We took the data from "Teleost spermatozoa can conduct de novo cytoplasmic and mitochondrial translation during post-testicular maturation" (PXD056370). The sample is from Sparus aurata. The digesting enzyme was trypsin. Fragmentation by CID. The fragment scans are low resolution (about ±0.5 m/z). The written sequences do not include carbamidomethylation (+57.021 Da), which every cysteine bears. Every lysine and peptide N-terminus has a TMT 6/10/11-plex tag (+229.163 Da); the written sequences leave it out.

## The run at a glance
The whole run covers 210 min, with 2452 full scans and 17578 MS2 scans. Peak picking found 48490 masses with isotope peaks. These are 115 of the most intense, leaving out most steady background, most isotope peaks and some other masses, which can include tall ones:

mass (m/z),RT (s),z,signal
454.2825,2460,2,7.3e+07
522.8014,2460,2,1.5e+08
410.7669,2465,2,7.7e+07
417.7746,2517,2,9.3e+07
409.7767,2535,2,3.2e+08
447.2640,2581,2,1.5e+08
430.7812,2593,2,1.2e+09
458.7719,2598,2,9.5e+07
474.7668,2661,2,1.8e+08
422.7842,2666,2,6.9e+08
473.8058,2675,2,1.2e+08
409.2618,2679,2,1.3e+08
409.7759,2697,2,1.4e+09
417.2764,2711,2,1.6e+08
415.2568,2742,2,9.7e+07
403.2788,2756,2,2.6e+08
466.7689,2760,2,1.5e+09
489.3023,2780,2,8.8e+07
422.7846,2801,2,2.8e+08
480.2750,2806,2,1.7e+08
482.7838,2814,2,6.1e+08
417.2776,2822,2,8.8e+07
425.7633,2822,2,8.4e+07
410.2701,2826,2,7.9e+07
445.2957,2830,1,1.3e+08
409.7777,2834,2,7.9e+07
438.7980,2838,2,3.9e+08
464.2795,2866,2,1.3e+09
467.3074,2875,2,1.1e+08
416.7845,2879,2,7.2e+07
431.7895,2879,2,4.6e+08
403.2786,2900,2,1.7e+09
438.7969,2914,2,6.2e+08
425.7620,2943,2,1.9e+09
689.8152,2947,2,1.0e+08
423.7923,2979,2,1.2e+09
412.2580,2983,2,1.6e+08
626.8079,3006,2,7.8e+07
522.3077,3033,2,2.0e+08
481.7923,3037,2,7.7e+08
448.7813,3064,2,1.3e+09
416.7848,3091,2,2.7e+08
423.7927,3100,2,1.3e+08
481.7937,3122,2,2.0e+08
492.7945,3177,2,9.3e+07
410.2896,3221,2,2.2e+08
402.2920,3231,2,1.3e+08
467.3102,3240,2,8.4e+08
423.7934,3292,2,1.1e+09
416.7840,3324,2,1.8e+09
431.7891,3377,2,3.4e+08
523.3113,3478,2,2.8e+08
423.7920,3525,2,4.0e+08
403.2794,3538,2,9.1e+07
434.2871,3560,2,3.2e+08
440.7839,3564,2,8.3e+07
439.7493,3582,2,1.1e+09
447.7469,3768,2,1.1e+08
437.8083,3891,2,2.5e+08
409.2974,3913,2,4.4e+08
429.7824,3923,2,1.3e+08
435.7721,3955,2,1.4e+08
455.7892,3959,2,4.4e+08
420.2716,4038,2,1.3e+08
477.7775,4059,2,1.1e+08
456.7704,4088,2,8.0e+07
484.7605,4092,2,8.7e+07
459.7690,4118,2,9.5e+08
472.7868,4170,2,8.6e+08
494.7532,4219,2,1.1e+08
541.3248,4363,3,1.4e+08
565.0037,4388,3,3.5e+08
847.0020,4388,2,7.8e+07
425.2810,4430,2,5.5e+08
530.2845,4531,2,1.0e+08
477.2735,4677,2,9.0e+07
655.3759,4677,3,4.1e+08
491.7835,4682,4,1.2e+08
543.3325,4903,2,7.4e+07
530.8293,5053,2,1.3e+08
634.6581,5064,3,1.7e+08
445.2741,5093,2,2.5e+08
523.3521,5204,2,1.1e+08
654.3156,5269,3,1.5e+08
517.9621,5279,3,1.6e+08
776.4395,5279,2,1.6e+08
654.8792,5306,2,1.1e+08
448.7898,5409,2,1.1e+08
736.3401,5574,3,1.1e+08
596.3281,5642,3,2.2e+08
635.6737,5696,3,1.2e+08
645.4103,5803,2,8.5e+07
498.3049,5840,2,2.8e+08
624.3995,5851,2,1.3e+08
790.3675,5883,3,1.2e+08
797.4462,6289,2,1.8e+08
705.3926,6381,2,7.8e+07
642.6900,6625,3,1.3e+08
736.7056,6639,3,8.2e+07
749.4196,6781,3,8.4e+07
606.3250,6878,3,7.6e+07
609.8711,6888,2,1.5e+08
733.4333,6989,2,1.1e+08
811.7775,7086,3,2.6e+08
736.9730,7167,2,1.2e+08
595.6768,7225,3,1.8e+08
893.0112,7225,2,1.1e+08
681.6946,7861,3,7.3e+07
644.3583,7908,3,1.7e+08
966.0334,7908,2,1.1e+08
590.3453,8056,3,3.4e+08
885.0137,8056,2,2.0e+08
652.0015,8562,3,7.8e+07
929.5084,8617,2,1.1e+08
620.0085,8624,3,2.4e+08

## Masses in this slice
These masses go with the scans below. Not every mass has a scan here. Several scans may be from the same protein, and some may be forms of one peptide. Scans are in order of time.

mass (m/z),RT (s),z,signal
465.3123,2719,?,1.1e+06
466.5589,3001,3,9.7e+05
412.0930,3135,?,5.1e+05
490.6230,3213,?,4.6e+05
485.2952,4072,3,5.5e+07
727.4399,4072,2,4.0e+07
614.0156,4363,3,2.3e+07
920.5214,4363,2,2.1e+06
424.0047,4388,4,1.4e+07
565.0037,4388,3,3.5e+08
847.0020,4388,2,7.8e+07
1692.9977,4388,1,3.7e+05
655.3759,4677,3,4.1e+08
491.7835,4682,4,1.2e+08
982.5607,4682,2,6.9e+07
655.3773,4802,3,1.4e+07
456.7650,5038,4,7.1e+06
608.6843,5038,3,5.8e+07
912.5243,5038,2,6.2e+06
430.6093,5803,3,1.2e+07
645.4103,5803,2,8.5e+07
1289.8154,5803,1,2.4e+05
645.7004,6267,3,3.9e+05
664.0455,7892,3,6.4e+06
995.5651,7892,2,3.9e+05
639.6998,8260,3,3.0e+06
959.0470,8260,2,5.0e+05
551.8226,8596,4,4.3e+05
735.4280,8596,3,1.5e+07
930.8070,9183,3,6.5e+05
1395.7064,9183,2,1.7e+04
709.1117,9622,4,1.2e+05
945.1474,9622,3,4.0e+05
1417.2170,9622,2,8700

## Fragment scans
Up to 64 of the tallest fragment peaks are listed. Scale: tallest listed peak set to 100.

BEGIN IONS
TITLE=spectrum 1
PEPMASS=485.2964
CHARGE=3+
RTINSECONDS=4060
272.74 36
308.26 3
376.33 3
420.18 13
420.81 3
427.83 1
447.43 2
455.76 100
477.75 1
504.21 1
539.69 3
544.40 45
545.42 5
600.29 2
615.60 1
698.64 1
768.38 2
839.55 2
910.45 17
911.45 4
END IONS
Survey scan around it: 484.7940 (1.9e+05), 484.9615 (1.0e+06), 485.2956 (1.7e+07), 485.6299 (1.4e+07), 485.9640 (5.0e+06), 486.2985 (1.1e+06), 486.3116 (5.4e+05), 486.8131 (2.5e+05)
Annotated peaks:
* 272.74 = y3++
* 308.26 = y4++
* 376.33 = y1
* 420.18 = b7++
* 455.76 = b8++
* 539.69 = b10++
* 544.40 = y3
* 545.42 = y3 M+1
* 600.29 = b4
* 839.55 = b7
* 910.45 = b8
* 911.45 = b8 M+1
First choice: AEVAPAAAPAK
Certainty: 99%
From: a variant or close relative of Histone H1 (A0A671WNY4)

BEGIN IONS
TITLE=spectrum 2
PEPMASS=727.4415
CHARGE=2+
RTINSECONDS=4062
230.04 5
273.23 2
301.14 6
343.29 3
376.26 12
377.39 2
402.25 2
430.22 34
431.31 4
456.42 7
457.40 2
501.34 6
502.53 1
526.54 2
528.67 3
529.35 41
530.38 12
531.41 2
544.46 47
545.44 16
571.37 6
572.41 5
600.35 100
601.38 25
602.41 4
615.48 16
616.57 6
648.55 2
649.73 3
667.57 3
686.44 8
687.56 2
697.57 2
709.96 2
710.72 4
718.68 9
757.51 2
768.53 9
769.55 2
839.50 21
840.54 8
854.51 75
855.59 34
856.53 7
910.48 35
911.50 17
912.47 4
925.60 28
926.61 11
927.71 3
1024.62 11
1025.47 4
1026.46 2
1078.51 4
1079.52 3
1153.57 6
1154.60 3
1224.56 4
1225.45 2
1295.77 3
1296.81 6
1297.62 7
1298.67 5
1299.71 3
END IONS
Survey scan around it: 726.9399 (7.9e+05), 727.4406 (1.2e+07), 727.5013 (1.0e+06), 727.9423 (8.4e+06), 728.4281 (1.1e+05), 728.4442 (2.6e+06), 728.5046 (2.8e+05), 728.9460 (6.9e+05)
Same neutral mass as scan 1, in a different charge state and at about the same time. Recurring here: that scan's b4, b7, b8, y1 and y3.
Annotated peaks:
* 273.23 = a1
* 301.14 = b1
* 376.26 = y1
* 377.39 = y1 M+1
* 402.25 = a2
* 430.22 = b2
* 431.31 = b2 M+1
* 501.34 = a3
* 529.35 = b3
* 530.38 = b3 M+1
* 544.46 = y3
* 545.44 = y3 M+1
* 600.35 = b4
* 601.38 = b4 M+1
* 615.48 = y4
* 616.57 = y4 M+1
* 686.44 = y5
* 687.56 = y5 M+1
* 718.68 = p-H2O++
* 757.51 = y6
* 768.53 = b6
* 769.55 = b6 M+1
* 839.50 = b7
* 840.54 = b7 M+1
* 854.51 = y7
* 855.59 = y7 M+1
* 910.48 = b8
* 911.50 = b8 M+1
* 925.60 = y8
* 926.61 = y8 M+1
* 1024.62 = y9
* 1025.47 = y9 M+1
* 1078.51 = b10
* 1079.52 = b10 M+1
First choice: AEVAPAAAPAK
Certainty: 99%
From: a variant or close relative of Histone H1 (A0A671WNY4)

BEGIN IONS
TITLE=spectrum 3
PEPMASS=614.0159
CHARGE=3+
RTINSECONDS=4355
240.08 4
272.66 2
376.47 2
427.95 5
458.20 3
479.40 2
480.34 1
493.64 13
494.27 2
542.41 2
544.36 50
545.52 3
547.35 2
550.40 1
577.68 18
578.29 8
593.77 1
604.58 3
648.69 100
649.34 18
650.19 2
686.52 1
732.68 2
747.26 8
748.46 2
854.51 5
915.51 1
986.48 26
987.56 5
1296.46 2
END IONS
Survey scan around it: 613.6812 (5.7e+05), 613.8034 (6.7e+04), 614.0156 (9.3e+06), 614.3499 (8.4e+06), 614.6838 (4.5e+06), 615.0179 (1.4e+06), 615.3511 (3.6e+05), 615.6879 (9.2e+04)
Annotated peaks:
* 427.95 = y7++
* 458.20 = b7++
* 493.64 = b8++
* 542.41 = b9++
* 544.36 = y3
* 545.52 = y3 M+1
* 577.68 = b10++
* 604.58 = b11-H2O++
* 648.69 = b12++
* 747.26 = b5
* 748.46 = b5 M+1
* 854.51 = y7
* 915.51 = b7
* 986.48 = b8
* 987.56 = b8 M+1
First choice: M(ox)AEVAPAAPAAAPAK
Certainty: 99%
From: Histone H1 (A0A671WNY4)

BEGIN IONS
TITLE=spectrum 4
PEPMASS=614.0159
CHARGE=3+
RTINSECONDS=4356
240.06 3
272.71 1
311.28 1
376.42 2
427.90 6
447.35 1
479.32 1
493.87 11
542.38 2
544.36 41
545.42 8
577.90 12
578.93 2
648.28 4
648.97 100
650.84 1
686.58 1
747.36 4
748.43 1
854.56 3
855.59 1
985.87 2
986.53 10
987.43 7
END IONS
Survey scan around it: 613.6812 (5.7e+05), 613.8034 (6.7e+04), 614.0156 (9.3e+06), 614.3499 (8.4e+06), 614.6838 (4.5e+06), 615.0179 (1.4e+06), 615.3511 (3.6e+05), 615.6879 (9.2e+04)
The same precursor as scan 3 and at about the same time. The peaks in common include that scan's b5, b8, b8++, b10++, b12++, y3, y7 and y7++.
Annotated peaks:
* 427.90 = y7++
* 447.35 = y2
* 493.87 = b8++
* 544.36 = y3
* 545.42 = y3 M+1
* 577.90 = b10++
* 648.97 = b12++
* 747.36 = b5
* 748.43 = b5 M+1
* 854.56 = y7
* 855.59 = y7 M+1
* 986.53 = b8
* 987.43 = b8 M+1
First choice: M(ox)AEVAPAAPAAAPAK
Certainty: 90%
From: Histone H1 (A0A671WNY4)

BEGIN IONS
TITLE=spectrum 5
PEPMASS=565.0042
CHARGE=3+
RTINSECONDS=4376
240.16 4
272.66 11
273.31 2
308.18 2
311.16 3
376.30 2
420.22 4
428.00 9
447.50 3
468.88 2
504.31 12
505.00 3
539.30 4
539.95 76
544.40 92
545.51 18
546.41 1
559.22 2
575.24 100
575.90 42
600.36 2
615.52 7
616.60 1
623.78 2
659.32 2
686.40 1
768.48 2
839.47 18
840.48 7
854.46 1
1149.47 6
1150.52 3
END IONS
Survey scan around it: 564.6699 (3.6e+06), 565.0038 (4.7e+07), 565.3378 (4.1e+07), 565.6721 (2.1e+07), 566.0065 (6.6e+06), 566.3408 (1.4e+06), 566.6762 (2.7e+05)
Compared with scan 3, the neutral mass is about 147.04 Da lighter. Recurring here: that scan's y3 and y7++. Moved by the same mass, divided by the ion's charge: scan 3's b5 to 600.36 (b4 here), b7 to 768.48 (b6 here), b8 to 839.47 (b7 here), b8++ to 420.22 (b7++ here), b10++ to 504.31 (b9++ here).
Annotated peaks:
* 272.66 = y3++
* 273.31 = a1
* 376.30 = y1
* 420.22 = b7++
* 428.00 = y7++
* 447.50 = y2
* 504.31 = b9++
* 539.95 = b10++
* 544.40 = y3
* 545.51 = y3 M+1
* 559.22 = p-H2O+++
* 575.24 = b11++
* 600.36 = b4
* 615.52 = y4
* 616.60 = y4 M+1
* 659.32 = b13++
* 768.48 = b6
* 839.47 = b7
* 840.48 = b7 M+1
* 1149.47 = b11
* 1150.52 = b11 M+1
First choice: AEVAPAAPAAAPAK
Certainty: 99%
From: Histone H1 (A0A671WNY4)

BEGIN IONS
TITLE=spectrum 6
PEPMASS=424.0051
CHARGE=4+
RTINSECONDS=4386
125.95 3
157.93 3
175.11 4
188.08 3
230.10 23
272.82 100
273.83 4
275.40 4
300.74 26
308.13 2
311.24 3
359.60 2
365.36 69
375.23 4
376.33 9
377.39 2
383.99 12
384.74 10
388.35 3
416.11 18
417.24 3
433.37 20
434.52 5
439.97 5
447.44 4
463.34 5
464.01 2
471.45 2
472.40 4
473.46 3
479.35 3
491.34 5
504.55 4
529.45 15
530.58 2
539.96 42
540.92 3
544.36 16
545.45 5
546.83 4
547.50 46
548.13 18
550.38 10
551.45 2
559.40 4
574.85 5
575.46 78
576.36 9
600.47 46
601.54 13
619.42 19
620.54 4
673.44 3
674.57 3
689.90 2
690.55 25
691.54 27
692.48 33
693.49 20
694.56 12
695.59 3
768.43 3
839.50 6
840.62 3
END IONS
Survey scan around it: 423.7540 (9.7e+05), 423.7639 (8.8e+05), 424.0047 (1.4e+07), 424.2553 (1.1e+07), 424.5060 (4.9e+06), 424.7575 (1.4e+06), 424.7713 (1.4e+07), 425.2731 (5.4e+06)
The same neutral mass as scan 5, at another charge and at about the same time. Shared peaks include that scan's b6, b7, b10++, b11++, y1, y2, y3 and y3++.
Annotated peaks:
* 272.82 = y3++
* 300.74 = b4++
* 376.33 = y1
* 377.39 = y1 M+1
* 384.74 = b6++
* 447.44 = y2
* 463.34 = y8++
* 529.45 = b3
* 530.58 = b3 M+1
* 539.96 = b10++
* 544.36 = y3
* 545.45 = y3 M+1
* 547.50 = y10++
* 575.46 = b11++
* 600.47 = b4
* 601.54 = b4 M+1
* 768.43 = b6
* 839.50 = b7
* 840.62 = b7 M+1
First choice: AEVAPAAPAAAPAK
Certainty: 99%
From: Histone H1 (A0A671WNY4)

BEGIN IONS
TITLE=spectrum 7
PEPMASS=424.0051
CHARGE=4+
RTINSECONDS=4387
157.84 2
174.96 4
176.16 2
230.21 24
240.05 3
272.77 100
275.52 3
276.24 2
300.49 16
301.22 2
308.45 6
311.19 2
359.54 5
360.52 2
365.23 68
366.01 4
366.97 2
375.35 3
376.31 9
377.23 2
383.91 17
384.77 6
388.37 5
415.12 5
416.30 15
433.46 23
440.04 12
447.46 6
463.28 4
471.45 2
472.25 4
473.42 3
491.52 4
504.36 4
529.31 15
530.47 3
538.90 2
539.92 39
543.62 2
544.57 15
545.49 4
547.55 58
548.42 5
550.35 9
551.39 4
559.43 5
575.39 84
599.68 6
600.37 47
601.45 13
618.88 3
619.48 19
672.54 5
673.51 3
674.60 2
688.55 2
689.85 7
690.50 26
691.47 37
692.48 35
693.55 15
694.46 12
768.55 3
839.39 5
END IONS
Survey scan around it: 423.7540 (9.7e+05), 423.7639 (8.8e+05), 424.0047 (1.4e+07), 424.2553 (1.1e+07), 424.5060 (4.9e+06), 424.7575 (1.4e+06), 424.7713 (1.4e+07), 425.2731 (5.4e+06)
The same precursor as scan 6 and at about the same time. Recurring here: that scan's b10++, b11++, y1, y2, y3, y3++, y8++ and y10++.
Annotated peaks:
* 272.77 = y3++
* 301.22 = b1
* 376.31 = y1
* 377.23 = y1 M+1
* 447.46 = y2
* 463.28 = y8++
* 529.31 = b3
* 530.47 = b3 M+1
* 539.92 = b10++
* 544.57 = y3
* 545.49 = y3 M+1
* 547.55 = y10++
* 575.39 = b11++
* 600.37 = b4
* 601.45 = b4 M+1
* 768.55 = b6
* 839.39 = b7
First choice: AEVAPAAPAAAPAK
Certainty: 99%
From: Histone H1 (A0A671WNY4)

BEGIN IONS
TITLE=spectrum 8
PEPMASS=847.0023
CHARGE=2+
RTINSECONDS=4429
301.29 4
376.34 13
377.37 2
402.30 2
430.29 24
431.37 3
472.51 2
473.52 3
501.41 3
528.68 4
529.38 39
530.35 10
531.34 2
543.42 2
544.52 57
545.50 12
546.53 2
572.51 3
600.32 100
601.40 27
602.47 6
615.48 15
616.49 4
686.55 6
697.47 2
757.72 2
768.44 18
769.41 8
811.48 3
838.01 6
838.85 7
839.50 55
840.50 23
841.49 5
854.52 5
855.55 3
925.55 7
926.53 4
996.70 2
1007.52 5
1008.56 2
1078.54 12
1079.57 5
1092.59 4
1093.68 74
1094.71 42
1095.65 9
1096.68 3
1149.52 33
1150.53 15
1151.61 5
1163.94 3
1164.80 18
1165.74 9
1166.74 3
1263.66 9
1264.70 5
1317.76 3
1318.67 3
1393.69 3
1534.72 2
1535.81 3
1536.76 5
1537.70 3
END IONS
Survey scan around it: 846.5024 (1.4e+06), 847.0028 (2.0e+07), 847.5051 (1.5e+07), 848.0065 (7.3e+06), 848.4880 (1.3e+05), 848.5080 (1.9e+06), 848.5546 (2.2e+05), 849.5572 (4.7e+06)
The same neutral mass as scan 5, at another charge. Shared peaks include scan 5's b4, b6, b7, b11, y1, y3 and y4.
Annotated peaks:
* 301.29 = b1
* 376.34 = y1
* 377.37 = y1 M+1
* 402.30 = a2
* 430.29 = b2
* 431.37 = b2 M+1
* 501.41 = a3
* 529.38 = b3
* 530.35 = b3 M+1
* 544.52 = y3
* 545.50 = y3 M+1
* 572.51 = a4
* 600.32 = b4
* 601.40 = b4 M+1
* 615.48 = y4
* 616.49 = y4 M+1
* 686.55 = y5
* 697.47 = b5
* 768.44 = b6
* 769.41 = b6 M+1
* 811.48 = a7
* 838.01 = p-H2O++
* 839.50 = b7
* 840.50 = b7 M+1
* 854.52 = y7
* 925.55 = y8
* 926.53 = y8 M+1
* 996.70 = y9
* 1007.52 = b9
* 1008.56 = b9 M+1
* 1078.54 = b10
* 1079.57 = b10 M+1
* 1093.68 = y10
* 1094.71 = y10 M+1
* 1149.52 = b11
* 1150.53 = b11 M+1
* 1164.80 = y11
* 1165.74 = y11 M+1
* 1263.66 = y12
* 1264.70 = y12 M+1
* 1317.76 = b13
* 1318.67 = b13 M+1
First choice: AEVAPAAPAAAPAK
Certainty: 99%
From: Histone H1 (A0A671WNY4)

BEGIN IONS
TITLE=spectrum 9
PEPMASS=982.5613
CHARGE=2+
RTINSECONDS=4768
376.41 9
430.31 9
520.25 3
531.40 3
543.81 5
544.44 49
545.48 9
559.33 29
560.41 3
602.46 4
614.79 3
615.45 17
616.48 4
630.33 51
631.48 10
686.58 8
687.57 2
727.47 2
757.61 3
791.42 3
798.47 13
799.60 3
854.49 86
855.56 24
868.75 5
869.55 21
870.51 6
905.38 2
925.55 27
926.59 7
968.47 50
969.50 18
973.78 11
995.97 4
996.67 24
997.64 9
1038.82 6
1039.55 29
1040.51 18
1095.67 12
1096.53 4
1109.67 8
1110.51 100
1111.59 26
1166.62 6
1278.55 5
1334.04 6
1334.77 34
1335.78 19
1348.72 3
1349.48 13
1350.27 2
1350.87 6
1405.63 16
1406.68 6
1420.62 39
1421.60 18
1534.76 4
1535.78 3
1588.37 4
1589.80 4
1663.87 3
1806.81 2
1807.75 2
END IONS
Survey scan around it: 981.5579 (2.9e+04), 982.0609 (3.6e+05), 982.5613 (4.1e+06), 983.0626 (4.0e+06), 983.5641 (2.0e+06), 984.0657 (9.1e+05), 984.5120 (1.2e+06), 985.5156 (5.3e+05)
Annotated peaks:
* 376.41 = y1
* 430.31 = b2
* 531.40 = a3
* 544.44 = y3
* 545.48 = y3 M+1
* 559.33 = b3
* 560.41 = b3 M+1
* 602.46 = a4
* 615.45 = y4
* 616.48 = y4 M+1
* 630.33 = b4
* 631.48 = b4 M+1
* 686.58 = y5
* 687.57 = y5 M+1
* 727.47 = b5
* 757.61 = y6
* 798.47 = b6
* 799.60 = b6 M+1
* 854.49 = y7
* 855.56 = y7 M+1
* 869.55 = b7
* 870.51 = b7 M+1
* 925.55 = y8
* 926.59 = y8 M+1
* 968.47 = b8
* 969.50 = b8 M+1
* 973.78 = p-H2O++
* 996.67 = y9
* 997.64 = y9 M+1
* 1039.55 = b9
* 1040.51 = b9 M+1
* 1095.67 = y10
* 1096.53 = y10 M+1
* 1110.51 = b10
* 1111.59 = b10 M+1
* 1166.62 = y11
* 1278.55 = b12
* 1334.77 = y13
* 1335.78 = y13 M+1
* 1349.48 = b13
* 1405.63 = y14
* 1406.68 = y14 M+1
* 1420.62 = b14
* 1421.60 = b14 M+1
* 1534.76 = y15
* 1535.78 = y15 M+1
* 1663.87 = y16
First choice: AEEAPAAVAAPAAAPAK
Certainty: 99%
From: a variant or close relative of Histone H1 (A0A671WNY4)

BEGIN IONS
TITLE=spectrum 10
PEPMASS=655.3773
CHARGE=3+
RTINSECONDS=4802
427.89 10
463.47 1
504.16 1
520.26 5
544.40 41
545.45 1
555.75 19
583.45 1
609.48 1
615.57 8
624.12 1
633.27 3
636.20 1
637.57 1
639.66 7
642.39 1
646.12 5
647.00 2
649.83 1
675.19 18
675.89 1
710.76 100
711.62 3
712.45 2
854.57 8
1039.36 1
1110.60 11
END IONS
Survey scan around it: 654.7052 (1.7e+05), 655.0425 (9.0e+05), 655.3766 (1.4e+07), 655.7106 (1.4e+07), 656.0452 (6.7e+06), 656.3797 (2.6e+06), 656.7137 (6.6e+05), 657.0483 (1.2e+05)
The same neutral mass as scan 9, at another charge. Shared peaks include scan 9's b10, y3, y4 and y7.
Annotated peaks:
* 427.89 = y7++
* 520.26 = b9++
* 544.40 = y3
* 545.45 = y3 M+1
* 555.75 = b10++
* 615.57 = y4
* 675.19 = b13++
* 710.76 = b14++
* 854.57 = y7
* 1110.60 = b10
First choice: AEEAPAAVAAPAAAPAK
Certainty: 90%
From: a variant or close relative of Histone H1 (A0A671WNY4)

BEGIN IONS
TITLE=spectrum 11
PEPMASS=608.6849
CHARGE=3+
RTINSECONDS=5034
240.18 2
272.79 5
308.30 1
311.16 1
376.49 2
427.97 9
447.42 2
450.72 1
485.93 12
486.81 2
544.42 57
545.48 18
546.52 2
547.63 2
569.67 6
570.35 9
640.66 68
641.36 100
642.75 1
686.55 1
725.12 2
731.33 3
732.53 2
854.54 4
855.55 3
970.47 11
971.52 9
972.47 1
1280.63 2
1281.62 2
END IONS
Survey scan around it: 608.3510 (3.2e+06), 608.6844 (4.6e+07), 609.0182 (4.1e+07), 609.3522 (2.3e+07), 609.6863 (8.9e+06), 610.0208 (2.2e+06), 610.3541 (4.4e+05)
Relative to scan 3, the neutral mass is about 15.99 Da lighter. Shared peaks include scan 3's y3, y7 and y7++. Moved by the same mass, divided by the ion's charge: scan 3's b5 to 731.33, b8 to 970.47, b8++ to 485.93, b10++ to 569.67, b12++ to 640.66.
Annotated peaks:
* 272.79 = y3++
* 376.49 = y1
* 427.97 = y7++
* 485.93 = b8++
* 544.42 = y3
* 545.48 = y3 M+1
* 569.67 = b10++
* 640.66 = b12++
* 731.33 = b5
* 732.53 = b5 M+1
* 854.54 = y7
* 970.47 = b8
* 971.52 = b8 M+1
* 1280.63 = b12
* 1281.62 = b12 M+1
First choice: MAEVAPAAPAAAPAK
Certainty: 99%
From: Histone H1 (A0A671WNY4)

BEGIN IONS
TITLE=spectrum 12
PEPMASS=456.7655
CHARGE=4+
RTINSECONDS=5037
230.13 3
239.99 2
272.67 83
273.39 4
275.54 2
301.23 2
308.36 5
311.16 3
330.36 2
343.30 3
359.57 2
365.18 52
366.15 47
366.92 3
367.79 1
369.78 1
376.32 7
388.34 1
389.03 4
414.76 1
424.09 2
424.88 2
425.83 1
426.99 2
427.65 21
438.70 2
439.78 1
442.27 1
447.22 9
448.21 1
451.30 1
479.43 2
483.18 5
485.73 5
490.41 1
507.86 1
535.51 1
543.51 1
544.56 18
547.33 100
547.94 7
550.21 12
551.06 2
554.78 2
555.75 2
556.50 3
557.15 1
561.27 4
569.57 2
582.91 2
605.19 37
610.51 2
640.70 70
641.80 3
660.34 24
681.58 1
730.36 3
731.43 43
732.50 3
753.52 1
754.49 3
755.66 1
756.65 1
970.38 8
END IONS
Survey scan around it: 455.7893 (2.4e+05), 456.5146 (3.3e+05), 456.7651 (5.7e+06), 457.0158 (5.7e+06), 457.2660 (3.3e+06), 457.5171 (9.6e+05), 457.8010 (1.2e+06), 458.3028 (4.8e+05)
Same neutral mass as scan 11, at another charge and at about the same time. Shared peaks include scan 11's b5, b8, b8++, b12++, y1, y3, y3++ and y7++.
Annotated peaks:
* 272.67 = y3++
* 308.36 = y4++
* 376.32 = y1
* 427.65 = y7++
* 447.22 = y2
* 448.21 = y2 M+1
* 485.73 = b8++
* 544.56 = y3
* 547.33 = y10++
* 561.27 = b3
* 605.19 = b11++
* 640.70 = b12++
* 660.34 = b4
* 731.43 = b5
* 970.38 = b8
First choice: MAEVAPAAPAAAPAK
Certainty: 99%
From: Histone H1 (A0A671WNY4)

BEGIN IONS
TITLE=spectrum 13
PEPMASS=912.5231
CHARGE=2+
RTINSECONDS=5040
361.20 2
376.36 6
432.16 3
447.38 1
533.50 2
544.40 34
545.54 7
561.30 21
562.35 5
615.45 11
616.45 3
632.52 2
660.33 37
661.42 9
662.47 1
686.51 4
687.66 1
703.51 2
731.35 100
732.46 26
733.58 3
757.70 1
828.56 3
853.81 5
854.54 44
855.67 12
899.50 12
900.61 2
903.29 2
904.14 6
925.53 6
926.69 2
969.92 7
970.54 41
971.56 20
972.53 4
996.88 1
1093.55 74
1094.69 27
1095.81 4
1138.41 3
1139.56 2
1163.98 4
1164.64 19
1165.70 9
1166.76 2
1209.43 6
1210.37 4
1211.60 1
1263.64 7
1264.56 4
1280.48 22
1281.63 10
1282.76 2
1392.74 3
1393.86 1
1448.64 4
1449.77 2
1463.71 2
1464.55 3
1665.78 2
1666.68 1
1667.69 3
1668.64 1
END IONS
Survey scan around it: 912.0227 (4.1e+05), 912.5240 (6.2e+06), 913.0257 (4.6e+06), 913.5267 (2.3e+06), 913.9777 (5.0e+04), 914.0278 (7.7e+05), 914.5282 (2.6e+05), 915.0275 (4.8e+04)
Same neutral mass as scan 11, in a different charge state and at about the same time. Recurring here: scan 11's b5, b8, b12, y1, y3 and y7.
Annotated peaks:
* 361.20 = b1
* 376.36 = y1
* 432.16 = b2
* 447.38 = y2
* 544.40 = y3
* 545.54 = y3 M+1
* 561.30 = b3
* 562.35 = b3 M+1
* 615.45 = y4
* 616.45 = y4 M+1
* 660.33 = b4
* 661.42 = b4 M+1
* 686.51 = y5
* 687.66 = y5 M+1
* 703.51 = a5
* 731.35 = b5
* 732.46 = b5 M+1
* 828.56 = b6
* 854.54 = y7
* 855.67 = y7 M+1
* 899.50 = b7
* 900.61 = b7 M+1
* 925.53 = y8
* 926.69 = y8 M+1
* 970.54 = b8
* 971.56 = b8 M+1
* 1093.55 = y10
* 1094.69 = y10 M+1
* 1164.64 = y11
* 1165.70 = y11 M+1
* 1280.48 = b12
* 1281.63 = b12 M+1
* 1392.74 = y13
* 1393.86 = y13 M+1
* 1448.64 = b14
* 1449.77 = b14 M+1
First choice: MAEVAPAAPAAAPAK
Certainty: 99%
From: Histone H1 (A0A671WNY4)

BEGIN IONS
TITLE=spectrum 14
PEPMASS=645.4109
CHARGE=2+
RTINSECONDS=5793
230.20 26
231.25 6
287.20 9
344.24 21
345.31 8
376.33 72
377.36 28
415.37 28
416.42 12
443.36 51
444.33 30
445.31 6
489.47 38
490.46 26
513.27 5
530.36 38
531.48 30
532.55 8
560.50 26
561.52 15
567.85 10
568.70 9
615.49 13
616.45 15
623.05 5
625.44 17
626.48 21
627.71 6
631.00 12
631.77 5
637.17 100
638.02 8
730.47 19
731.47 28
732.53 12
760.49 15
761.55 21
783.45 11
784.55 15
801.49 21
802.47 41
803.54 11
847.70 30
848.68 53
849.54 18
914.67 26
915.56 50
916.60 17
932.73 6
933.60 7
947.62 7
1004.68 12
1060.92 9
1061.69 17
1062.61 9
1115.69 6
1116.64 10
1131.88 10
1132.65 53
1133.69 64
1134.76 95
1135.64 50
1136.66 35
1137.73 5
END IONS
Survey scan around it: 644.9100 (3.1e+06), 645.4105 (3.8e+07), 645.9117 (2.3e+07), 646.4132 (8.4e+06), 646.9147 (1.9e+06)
Annotated peaks:
* 287.20 = b1
* 344.24 = b2
* 376.33 = y1
* 415.37 = a3
* 443.36 = b3
* 489.47 = y2
* 530.36 = b4
* 560.50 = y3
* 615.49 = a5
* 625.44 = b5-H2O
* 730.47 = b6
* 760.49 = y5
* 783.45 = b7-H2O
* 801.49 = b7
* 847.70 = y6
* 914.67 = b8
First choice: GGVSLSALK
Certainty: 99%
From: Histone H1 (A0A671WNY4)

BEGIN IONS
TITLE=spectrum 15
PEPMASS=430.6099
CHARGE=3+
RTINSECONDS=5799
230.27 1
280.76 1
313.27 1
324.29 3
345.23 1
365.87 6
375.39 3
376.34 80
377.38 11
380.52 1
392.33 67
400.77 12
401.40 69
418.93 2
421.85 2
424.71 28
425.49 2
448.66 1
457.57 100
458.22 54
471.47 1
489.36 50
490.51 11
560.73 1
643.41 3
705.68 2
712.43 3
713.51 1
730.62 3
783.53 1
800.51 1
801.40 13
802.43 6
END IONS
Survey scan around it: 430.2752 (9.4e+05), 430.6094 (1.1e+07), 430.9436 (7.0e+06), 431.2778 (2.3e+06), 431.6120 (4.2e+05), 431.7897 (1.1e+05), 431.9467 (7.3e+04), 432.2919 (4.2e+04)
Same neutral mass as scan 14, in a different charge state and at about the same time. The peaks in common include that scan's b6, b7, y1 and y2.
Annotated peaks:
* 324.29 = y4++
* 365.87 = b6++
* 376.34 = y1
* 377.38 = y1 M+1
* 392.33 = b7-H2O++
* 401.40 = b7++
* 457.57 = b8++
* 489.36 = y2
* 490.51 = y2 M+1
* 643.41 = b5
* 712.43 = b6-H2O
* 713.51 = b6-H2O M+1
* 730.62 = b6
* 801.40 = b7
* 802.43 = b7 M+1
First choice: GGVSLSALK
Certainty: 99%
From: Histone H1 (A0A671WNY4)

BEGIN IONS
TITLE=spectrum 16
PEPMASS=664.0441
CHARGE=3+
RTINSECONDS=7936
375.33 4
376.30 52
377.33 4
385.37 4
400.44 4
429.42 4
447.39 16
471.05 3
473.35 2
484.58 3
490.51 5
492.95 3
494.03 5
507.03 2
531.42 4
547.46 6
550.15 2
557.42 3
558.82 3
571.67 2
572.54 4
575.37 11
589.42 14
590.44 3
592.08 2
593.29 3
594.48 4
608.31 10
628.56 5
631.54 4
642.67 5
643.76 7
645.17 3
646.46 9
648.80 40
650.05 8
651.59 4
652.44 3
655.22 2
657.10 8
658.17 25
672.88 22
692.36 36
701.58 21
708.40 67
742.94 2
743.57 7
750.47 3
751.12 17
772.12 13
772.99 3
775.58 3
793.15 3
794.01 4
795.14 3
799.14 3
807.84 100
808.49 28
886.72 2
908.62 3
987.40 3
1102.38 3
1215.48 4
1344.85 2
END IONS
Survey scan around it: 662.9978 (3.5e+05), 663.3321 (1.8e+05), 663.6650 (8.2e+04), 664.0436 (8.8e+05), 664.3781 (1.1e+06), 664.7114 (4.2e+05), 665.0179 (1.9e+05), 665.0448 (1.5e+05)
Annotated peaks:
* 376.30 = y1
* 377.33 = y1 M+1
* 447.39 = y2
* 575.37 = y3
* 608.31 = b9++
* 628.56 = b4
* 646.46 = y4
* 658.17 = p-H2O+++
* 672.88 = b10++ or y10-H2O++
* 708.40 = b11++
* 743.57 = b5
* 775.58 = y5
* 807.84 = b13++
* 1344.85 = b10
First choice: LLTADPFDLEAQAK
Certainty: 99%
From: DNA-damage inducible protein 2 (DDI2, A0A671WG76)

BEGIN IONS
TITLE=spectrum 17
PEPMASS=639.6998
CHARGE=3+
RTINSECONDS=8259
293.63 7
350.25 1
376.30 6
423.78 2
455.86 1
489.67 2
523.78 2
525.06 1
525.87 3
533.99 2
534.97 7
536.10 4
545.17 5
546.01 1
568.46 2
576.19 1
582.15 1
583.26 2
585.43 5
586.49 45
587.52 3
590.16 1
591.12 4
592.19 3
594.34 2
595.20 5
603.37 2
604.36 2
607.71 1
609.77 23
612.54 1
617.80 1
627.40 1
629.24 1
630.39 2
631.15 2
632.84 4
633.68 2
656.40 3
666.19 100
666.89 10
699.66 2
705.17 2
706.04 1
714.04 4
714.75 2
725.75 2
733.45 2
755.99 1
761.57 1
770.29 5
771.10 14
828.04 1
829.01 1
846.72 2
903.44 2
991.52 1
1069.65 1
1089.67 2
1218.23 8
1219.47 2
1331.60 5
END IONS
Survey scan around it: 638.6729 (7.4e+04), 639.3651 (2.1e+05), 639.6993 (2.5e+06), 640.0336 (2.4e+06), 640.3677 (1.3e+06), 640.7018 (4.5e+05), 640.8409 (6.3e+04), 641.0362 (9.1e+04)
Annotated peaks:
* 376.30 = y1
* 545.17 = b8++
* 586.49 = y3
* 587.52 = y3 M+1
* 609.77 = b9++
* 666.19 = b10++
* 714.75 = b11++
* 1331.60 = b10
First choice: MGGELWSVEIPLK
Certainty: 99%
From: Piwi-like RNA-mediated gene silencing 1 (PIWIL1, A0A671U9G1)

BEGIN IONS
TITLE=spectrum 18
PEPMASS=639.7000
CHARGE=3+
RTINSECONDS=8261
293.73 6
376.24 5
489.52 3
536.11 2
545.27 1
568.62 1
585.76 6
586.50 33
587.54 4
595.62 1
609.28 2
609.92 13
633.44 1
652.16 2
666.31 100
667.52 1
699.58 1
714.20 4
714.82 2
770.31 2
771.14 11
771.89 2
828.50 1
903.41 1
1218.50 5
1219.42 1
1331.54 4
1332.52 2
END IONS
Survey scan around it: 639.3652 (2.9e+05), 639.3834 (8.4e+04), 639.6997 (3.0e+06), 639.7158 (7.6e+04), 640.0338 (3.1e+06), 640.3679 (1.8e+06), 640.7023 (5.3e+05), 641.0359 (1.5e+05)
Same precursor as scan 17 and at about the same time. Shared peaks include scan 17's b9++, b10, b10++, b11++, y1 and y3.
Annotated peaks:
* 293.73 = y3++
* 376.24 = y1
* 489.52 = y2
* 536.11 = b8-H2O++
* 586.50 = y3
* 587.54 = y3 M+1
* 609.92 = b9++
* 666.31 = b10++
* 714.82 = b11++
* 771.14 = b12++
* 828.50 = y5
* 903.41 = b6
* 1218.50 = b9
* 1219.42 = b9 M+1
* 1331.54 = b10
* 1332.52 = b10 M+1
First choice: MGGELWSVEIPLK
Certainty: 99%
From: Piwi-like RNA-mediated gene silencing 1 (PIWIL1, A0A671U9G1)

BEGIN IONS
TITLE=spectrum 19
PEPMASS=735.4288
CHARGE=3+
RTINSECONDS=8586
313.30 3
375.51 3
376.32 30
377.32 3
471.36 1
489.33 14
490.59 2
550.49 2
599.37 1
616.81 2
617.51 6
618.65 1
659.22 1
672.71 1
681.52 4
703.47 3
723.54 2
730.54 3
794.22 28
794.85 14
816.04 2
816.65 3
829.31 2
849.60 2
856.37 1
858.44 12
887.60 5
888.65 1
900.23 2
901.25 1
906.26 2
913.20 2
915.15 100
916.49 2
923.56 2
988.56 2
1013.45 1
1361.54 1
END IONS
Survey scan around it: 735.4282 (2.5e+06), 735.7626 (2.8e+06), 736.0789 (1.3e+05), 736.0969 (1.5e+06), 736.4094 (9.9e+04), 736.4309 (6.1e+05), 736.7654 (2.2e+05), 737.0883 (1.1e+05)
Annotated peaks:
* 376.32 = y1
* 377.32 = y1 M+1
* 489.33 = b3 or y2
* 550.49 = b9-H2O++
* 617.51 = y3
* 618.65 = y3 M+1
* 681.52 = b11++
* 703.47 = b5
* 730.54 = y4
* 794.22 = b13++
* 816.65 = b6
* 858.44 = b14++ or y13++
* 887.60 = b7
* 888.65 = b7 M+1
* 915.15 = b15++
* 988.56 = b8
First choice: SATTLLATEDEILQLK
Certainty: 99%
From: Mitochondria-eating protein (SPATA18, A0A671YB77)

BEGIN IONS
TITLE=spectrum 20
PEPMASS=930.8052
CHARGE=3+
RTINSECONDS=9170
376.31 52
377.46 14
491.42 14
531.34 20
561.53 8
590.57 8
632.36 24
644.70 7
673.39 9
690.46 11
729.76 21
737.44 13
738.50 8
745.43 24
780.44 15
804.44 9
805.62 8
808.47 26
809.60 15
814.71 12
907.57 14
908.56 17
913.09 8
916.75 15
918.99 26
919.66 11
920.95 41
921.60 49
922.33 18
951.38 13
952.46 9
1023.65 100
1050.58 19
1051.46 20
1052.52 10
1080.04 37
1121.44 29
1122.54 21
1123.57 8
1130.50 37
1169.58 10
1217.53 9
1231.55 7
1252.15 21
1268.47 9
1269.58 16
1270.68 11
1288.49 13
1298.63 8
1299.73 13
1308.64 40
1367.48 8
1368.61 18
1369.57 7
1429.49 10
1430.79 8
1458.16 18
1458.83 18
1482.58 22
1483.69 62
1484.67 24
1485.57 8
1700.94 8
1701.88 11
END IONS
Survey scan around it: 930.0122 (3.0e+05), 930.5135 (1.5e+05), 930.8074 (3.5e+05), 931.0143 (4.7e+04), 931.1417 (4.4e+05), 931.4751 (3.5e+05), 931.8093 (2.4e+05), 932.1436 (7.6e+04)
Annotated peaks:
* 531.34 = y4
* 632.36 = y5
* 745.43 = y6
* 780.44 = b13++
* 1023.65 = b18++
* 1080.04 = b19++
* 1130.50 = b20++
* 1217.53 = b9
* 1231.55 = y11
* 1252.15 = b22++
* 1288.49 = b10
* 1299.73 = b23-H2O++
* 1308.64 = b23++
* 1430.79 = a12
* 1458.83 = b12
First choice: LNDDLACSVAGITSDANVLTNELR
Certainty: 90%
From: a variant or close relative of Proteasome subunit alpha type (PSMA4, A0A671WYB7)

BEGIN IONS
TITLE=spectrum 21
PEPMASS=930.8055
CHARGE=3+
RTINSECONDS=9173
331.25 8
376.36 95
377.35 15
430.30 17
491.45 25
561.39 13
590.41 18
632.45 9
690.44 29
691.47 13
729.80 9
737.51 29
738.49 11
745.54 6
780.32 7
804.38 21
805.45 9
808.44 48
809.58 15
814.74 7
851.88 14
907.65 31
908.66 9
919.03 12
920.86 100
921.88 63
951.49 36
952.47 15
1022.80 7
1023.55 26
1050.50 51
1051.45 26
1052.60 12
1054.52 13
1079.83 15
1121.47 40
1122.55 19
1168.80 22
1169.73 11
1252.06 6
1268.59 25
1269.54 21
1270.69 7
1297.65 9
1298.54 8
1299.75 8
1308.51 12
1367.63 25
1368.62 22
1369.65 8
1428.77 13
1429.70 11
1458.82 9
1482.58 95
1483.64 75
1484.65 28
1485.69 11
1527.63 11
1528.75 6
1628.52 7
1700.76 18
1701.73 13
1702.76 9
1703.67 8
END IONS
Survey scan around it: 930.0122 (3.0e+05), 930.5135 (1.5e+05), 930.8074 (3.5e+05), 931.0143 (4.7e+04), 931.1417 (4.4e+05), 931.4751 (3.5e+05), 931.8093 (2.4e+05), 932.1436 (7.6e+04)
The same precursor as scan 20 and at about the same time. The peaks in common include scan 20's b12, b13++, b18++, b22++, b23++, y5 and y6.
Annotated peaks:
* 632.45 = y5
* 729.80 = b12++
* 745.54 = y6
* 780.32 = b13++
* 814.74 = b14-H2O++
* 951.49 = y18-H2O++
* 1023.55 = b18++
* 1121.47 = b20-H2O++
* 1252.06 = b22++
* 1308.51 = b23++
* 1428.77 = y13-NH3
* 1429.70 = y13-NH3 M+1
* 1458.82 = b12
First choice: LNDDLACSVAGITSDANVLTNELR
Certainty: 60%
From: a variant or close relative of Proteasome subunit alpha type (PSMA4, A0A671WYB7), if the peptide is right

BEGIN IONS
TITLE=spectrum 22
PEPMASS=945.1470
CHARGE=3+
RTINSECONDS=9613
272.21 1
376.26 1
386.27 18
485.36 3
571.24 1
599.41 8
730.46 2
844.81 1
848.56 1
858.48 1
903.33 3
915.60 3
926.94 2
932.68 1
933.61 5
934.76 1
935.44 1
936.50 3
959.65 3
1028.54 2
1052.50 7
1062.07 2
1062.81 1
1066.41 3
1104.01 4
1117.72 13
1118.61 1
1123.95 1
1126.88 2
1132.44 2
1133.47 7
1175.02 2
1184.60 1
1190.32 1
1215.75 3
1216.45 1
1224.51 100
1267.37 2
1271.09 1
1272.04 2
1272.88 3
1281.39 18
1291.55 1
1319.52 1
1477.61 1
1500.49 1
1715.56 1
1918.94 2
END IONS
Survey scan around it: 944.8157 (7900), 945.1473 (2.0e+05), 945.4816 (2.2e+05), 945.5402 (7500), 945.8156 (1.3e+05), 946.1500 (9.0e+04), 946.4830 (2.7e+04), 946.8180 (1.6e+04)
Annotated peaks:
* 272.21 = y2
* 386.27 = y3
* 485.36 = y4
* 599.41 = y5
* 730.46 = y6
* 848.56 = b5
* 903.33 = b14++
* 915.60 = y8
* 1052.50 = b17++
* 1117.72 = b18++
* 1215.75 = b20-H2O++
* 1224.51 = b20++
* 1272.88 = b21-H2O++
* 1281.39 = b21++
* 1918.94 = b15
First choice: NLDLYDVQTSVNDVINAMNVNPR
Certainty: 99%
From: Mitochondria-eating protein (SPATA18, A0A671YB77)

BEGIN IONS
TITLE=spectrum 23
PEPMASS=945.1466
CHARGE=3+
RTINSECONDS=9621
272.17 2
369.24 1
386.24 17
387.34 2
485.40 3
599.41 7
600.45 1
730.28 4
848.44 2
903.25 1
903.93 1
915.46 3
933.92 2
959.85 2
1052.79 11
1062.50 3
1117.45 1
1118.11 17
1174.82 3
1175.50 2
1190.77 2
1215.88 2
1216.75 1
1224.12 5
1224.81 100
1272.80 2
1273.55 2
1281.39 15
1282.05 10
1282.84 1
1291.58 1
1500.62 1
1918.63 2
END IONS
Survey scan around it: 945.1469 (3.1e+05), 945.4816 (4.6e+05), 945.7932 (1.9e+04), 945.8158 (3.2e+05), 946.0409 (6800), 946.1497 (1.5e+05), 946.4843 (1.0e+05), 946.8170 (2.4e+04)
The same precursor as scan 22 and at about the same time. Shared peaks include that scan's b20++, b21++, y2, y3, y4, y5, y6 and y8.
Annotated peaks:
* 272.17 = y2
* 386.24 = y3
* 387.34 = y3 M+1
* 485.40 = y4
* 599.41 = y5
* 600.45 = y5 M+1
* 730.28 = y6
* 848.44 = b5
* 915.46 = y8
* 1052.79 = b17++
* 1062.50 = b7
* 1118.11 = b18++
* 1175.50 = b19++
* 1224.81 = b20++
* 1272.80 = b21-H2O++
* 1281.39 = b21++
First choice: NLDLYDVQTSVNDVINAMNVNPR
Certainty: 90%
From: Mitochondria-eating protein (SPATA18, A0A671YB77)

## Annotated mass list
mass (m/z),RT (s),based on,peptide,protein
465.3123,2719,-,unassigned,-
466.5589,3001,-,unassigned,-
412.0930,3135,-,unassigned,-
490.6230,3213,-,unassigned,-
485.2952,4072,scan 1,AEVAPAAAPAK,a variant or close relative of Histone H1 (A0A671WNY4)
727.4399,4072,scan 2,AEVAPAAAPAK,a variant or close relative of Histone H1 (A0A671WNY4)
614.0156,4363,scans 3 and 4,M(ox)AEVAPAAPAAAPAK,Histone H1 (A0A671WNY4)
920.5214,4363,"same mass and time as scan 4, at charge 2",M(ox)AEVAPAAPAAAPAK,Histone H1 (A0A671WNY4)
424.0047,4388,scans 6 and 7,AEVAPAAPAAAPAK,Histone H1 (A0A671WNY4)
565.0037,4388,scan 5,AEVAPAAPAAAPAK,Histone H1 (A0A671WNY4)
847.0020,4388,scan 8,AEVAPAAPAAAPAK,Histone H1 (A0A671WNY4)
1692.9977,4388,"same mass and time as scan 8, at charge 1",AEVAPAAPAAAPAK,Histone H1 (A0A671WNY4)
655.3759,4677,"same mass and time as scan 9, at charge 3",AEEAPAAVAAPAAAPAK,a variant or close relative of Histone H1 (A0A671WNY4)
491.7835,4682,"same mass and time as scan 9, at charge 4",AEEAPAAVAAPAAAPAK,a variant or close relative of Histone H1 (A0A671WNY4)
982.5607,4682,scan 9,AEEAPAAVAAPAAAPAK,a variant or close relative of Histone H1 (A0A671WNY4)
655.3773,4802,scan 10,AEEAPAAVAAPAAAPAK,a variant or close relative of Histone H1 (A0A671WNY4)
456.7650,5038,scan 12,MAEVAPAAPAAAPAK,Histone H1 (A0A671WNY4)
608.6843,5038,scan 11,MAEVAPAAPAAAPAK,Histone H1 (A0A671WNY4)
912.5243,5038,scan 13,MAEVAPAAPAAAPAK,Histone H1 (A0A671WNY4)
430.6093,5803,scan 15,GGVSLSALK,Histone H1 (A0A671WNY4)
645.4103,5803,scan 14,GGVSLSALK,Histone H1 (A0A671WNY4)
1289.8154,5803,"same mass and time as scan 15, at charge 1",GGVSLSALK,Histone H1 (A0A671WNY4)
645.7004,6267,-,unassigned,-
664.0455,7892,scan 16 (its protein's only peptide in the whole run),LLTADPFDLEAQAK,DDI2 (rests on one peptide)
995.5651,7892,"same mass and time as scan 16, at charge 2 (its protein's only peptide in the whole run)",LLTADPFDLEAQAK,DDI2 (rests on one peptide)
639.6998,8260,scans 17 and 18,MGGELWSVEIPLK,PIWIL1
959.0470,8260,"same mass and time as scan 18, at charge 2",MGGELWSVEIPLK,PIWIL1
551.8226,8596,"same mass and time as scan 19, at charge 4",SATTLLATEDEILQLK,SPATA18
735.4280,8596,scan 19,SATTLLATEDEILQLK,SPATA18
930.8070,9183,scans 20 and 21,LNDDLACSVAGITSDANVLTNELR,a variant or close relative of PSMA4
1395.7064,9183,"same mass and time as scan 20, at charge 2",LNDDLACSVAGITSDANVLTNELR,a variant or close relative of PSMA4
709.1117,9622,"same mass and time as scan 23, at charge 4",NLDLYDVQTSVNDVINAMNVNPR,SPATA18
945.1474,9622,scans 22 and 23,NLDLYDVQTSVNDVINAMNVNPR,SPATA18
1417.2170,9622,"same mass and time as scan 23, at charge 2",NLDLYDVQTSVNDVINAMNVNPR,SPATA18

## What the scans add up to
- Scans 1, 2, 3, 4, 5, 6, 7, 8, 9, 10, 11, 12, 13, 14 and 15: 5 peptides of Histone H1 (A0A671WNY4) or of its close relatives.
- Scans 19, 22 and 23: 2 peptides of Mitochondria-eating protein (SPATA18, A0A671YB77). These scans cover residues 158-173 and 339-361 of its 491 residues.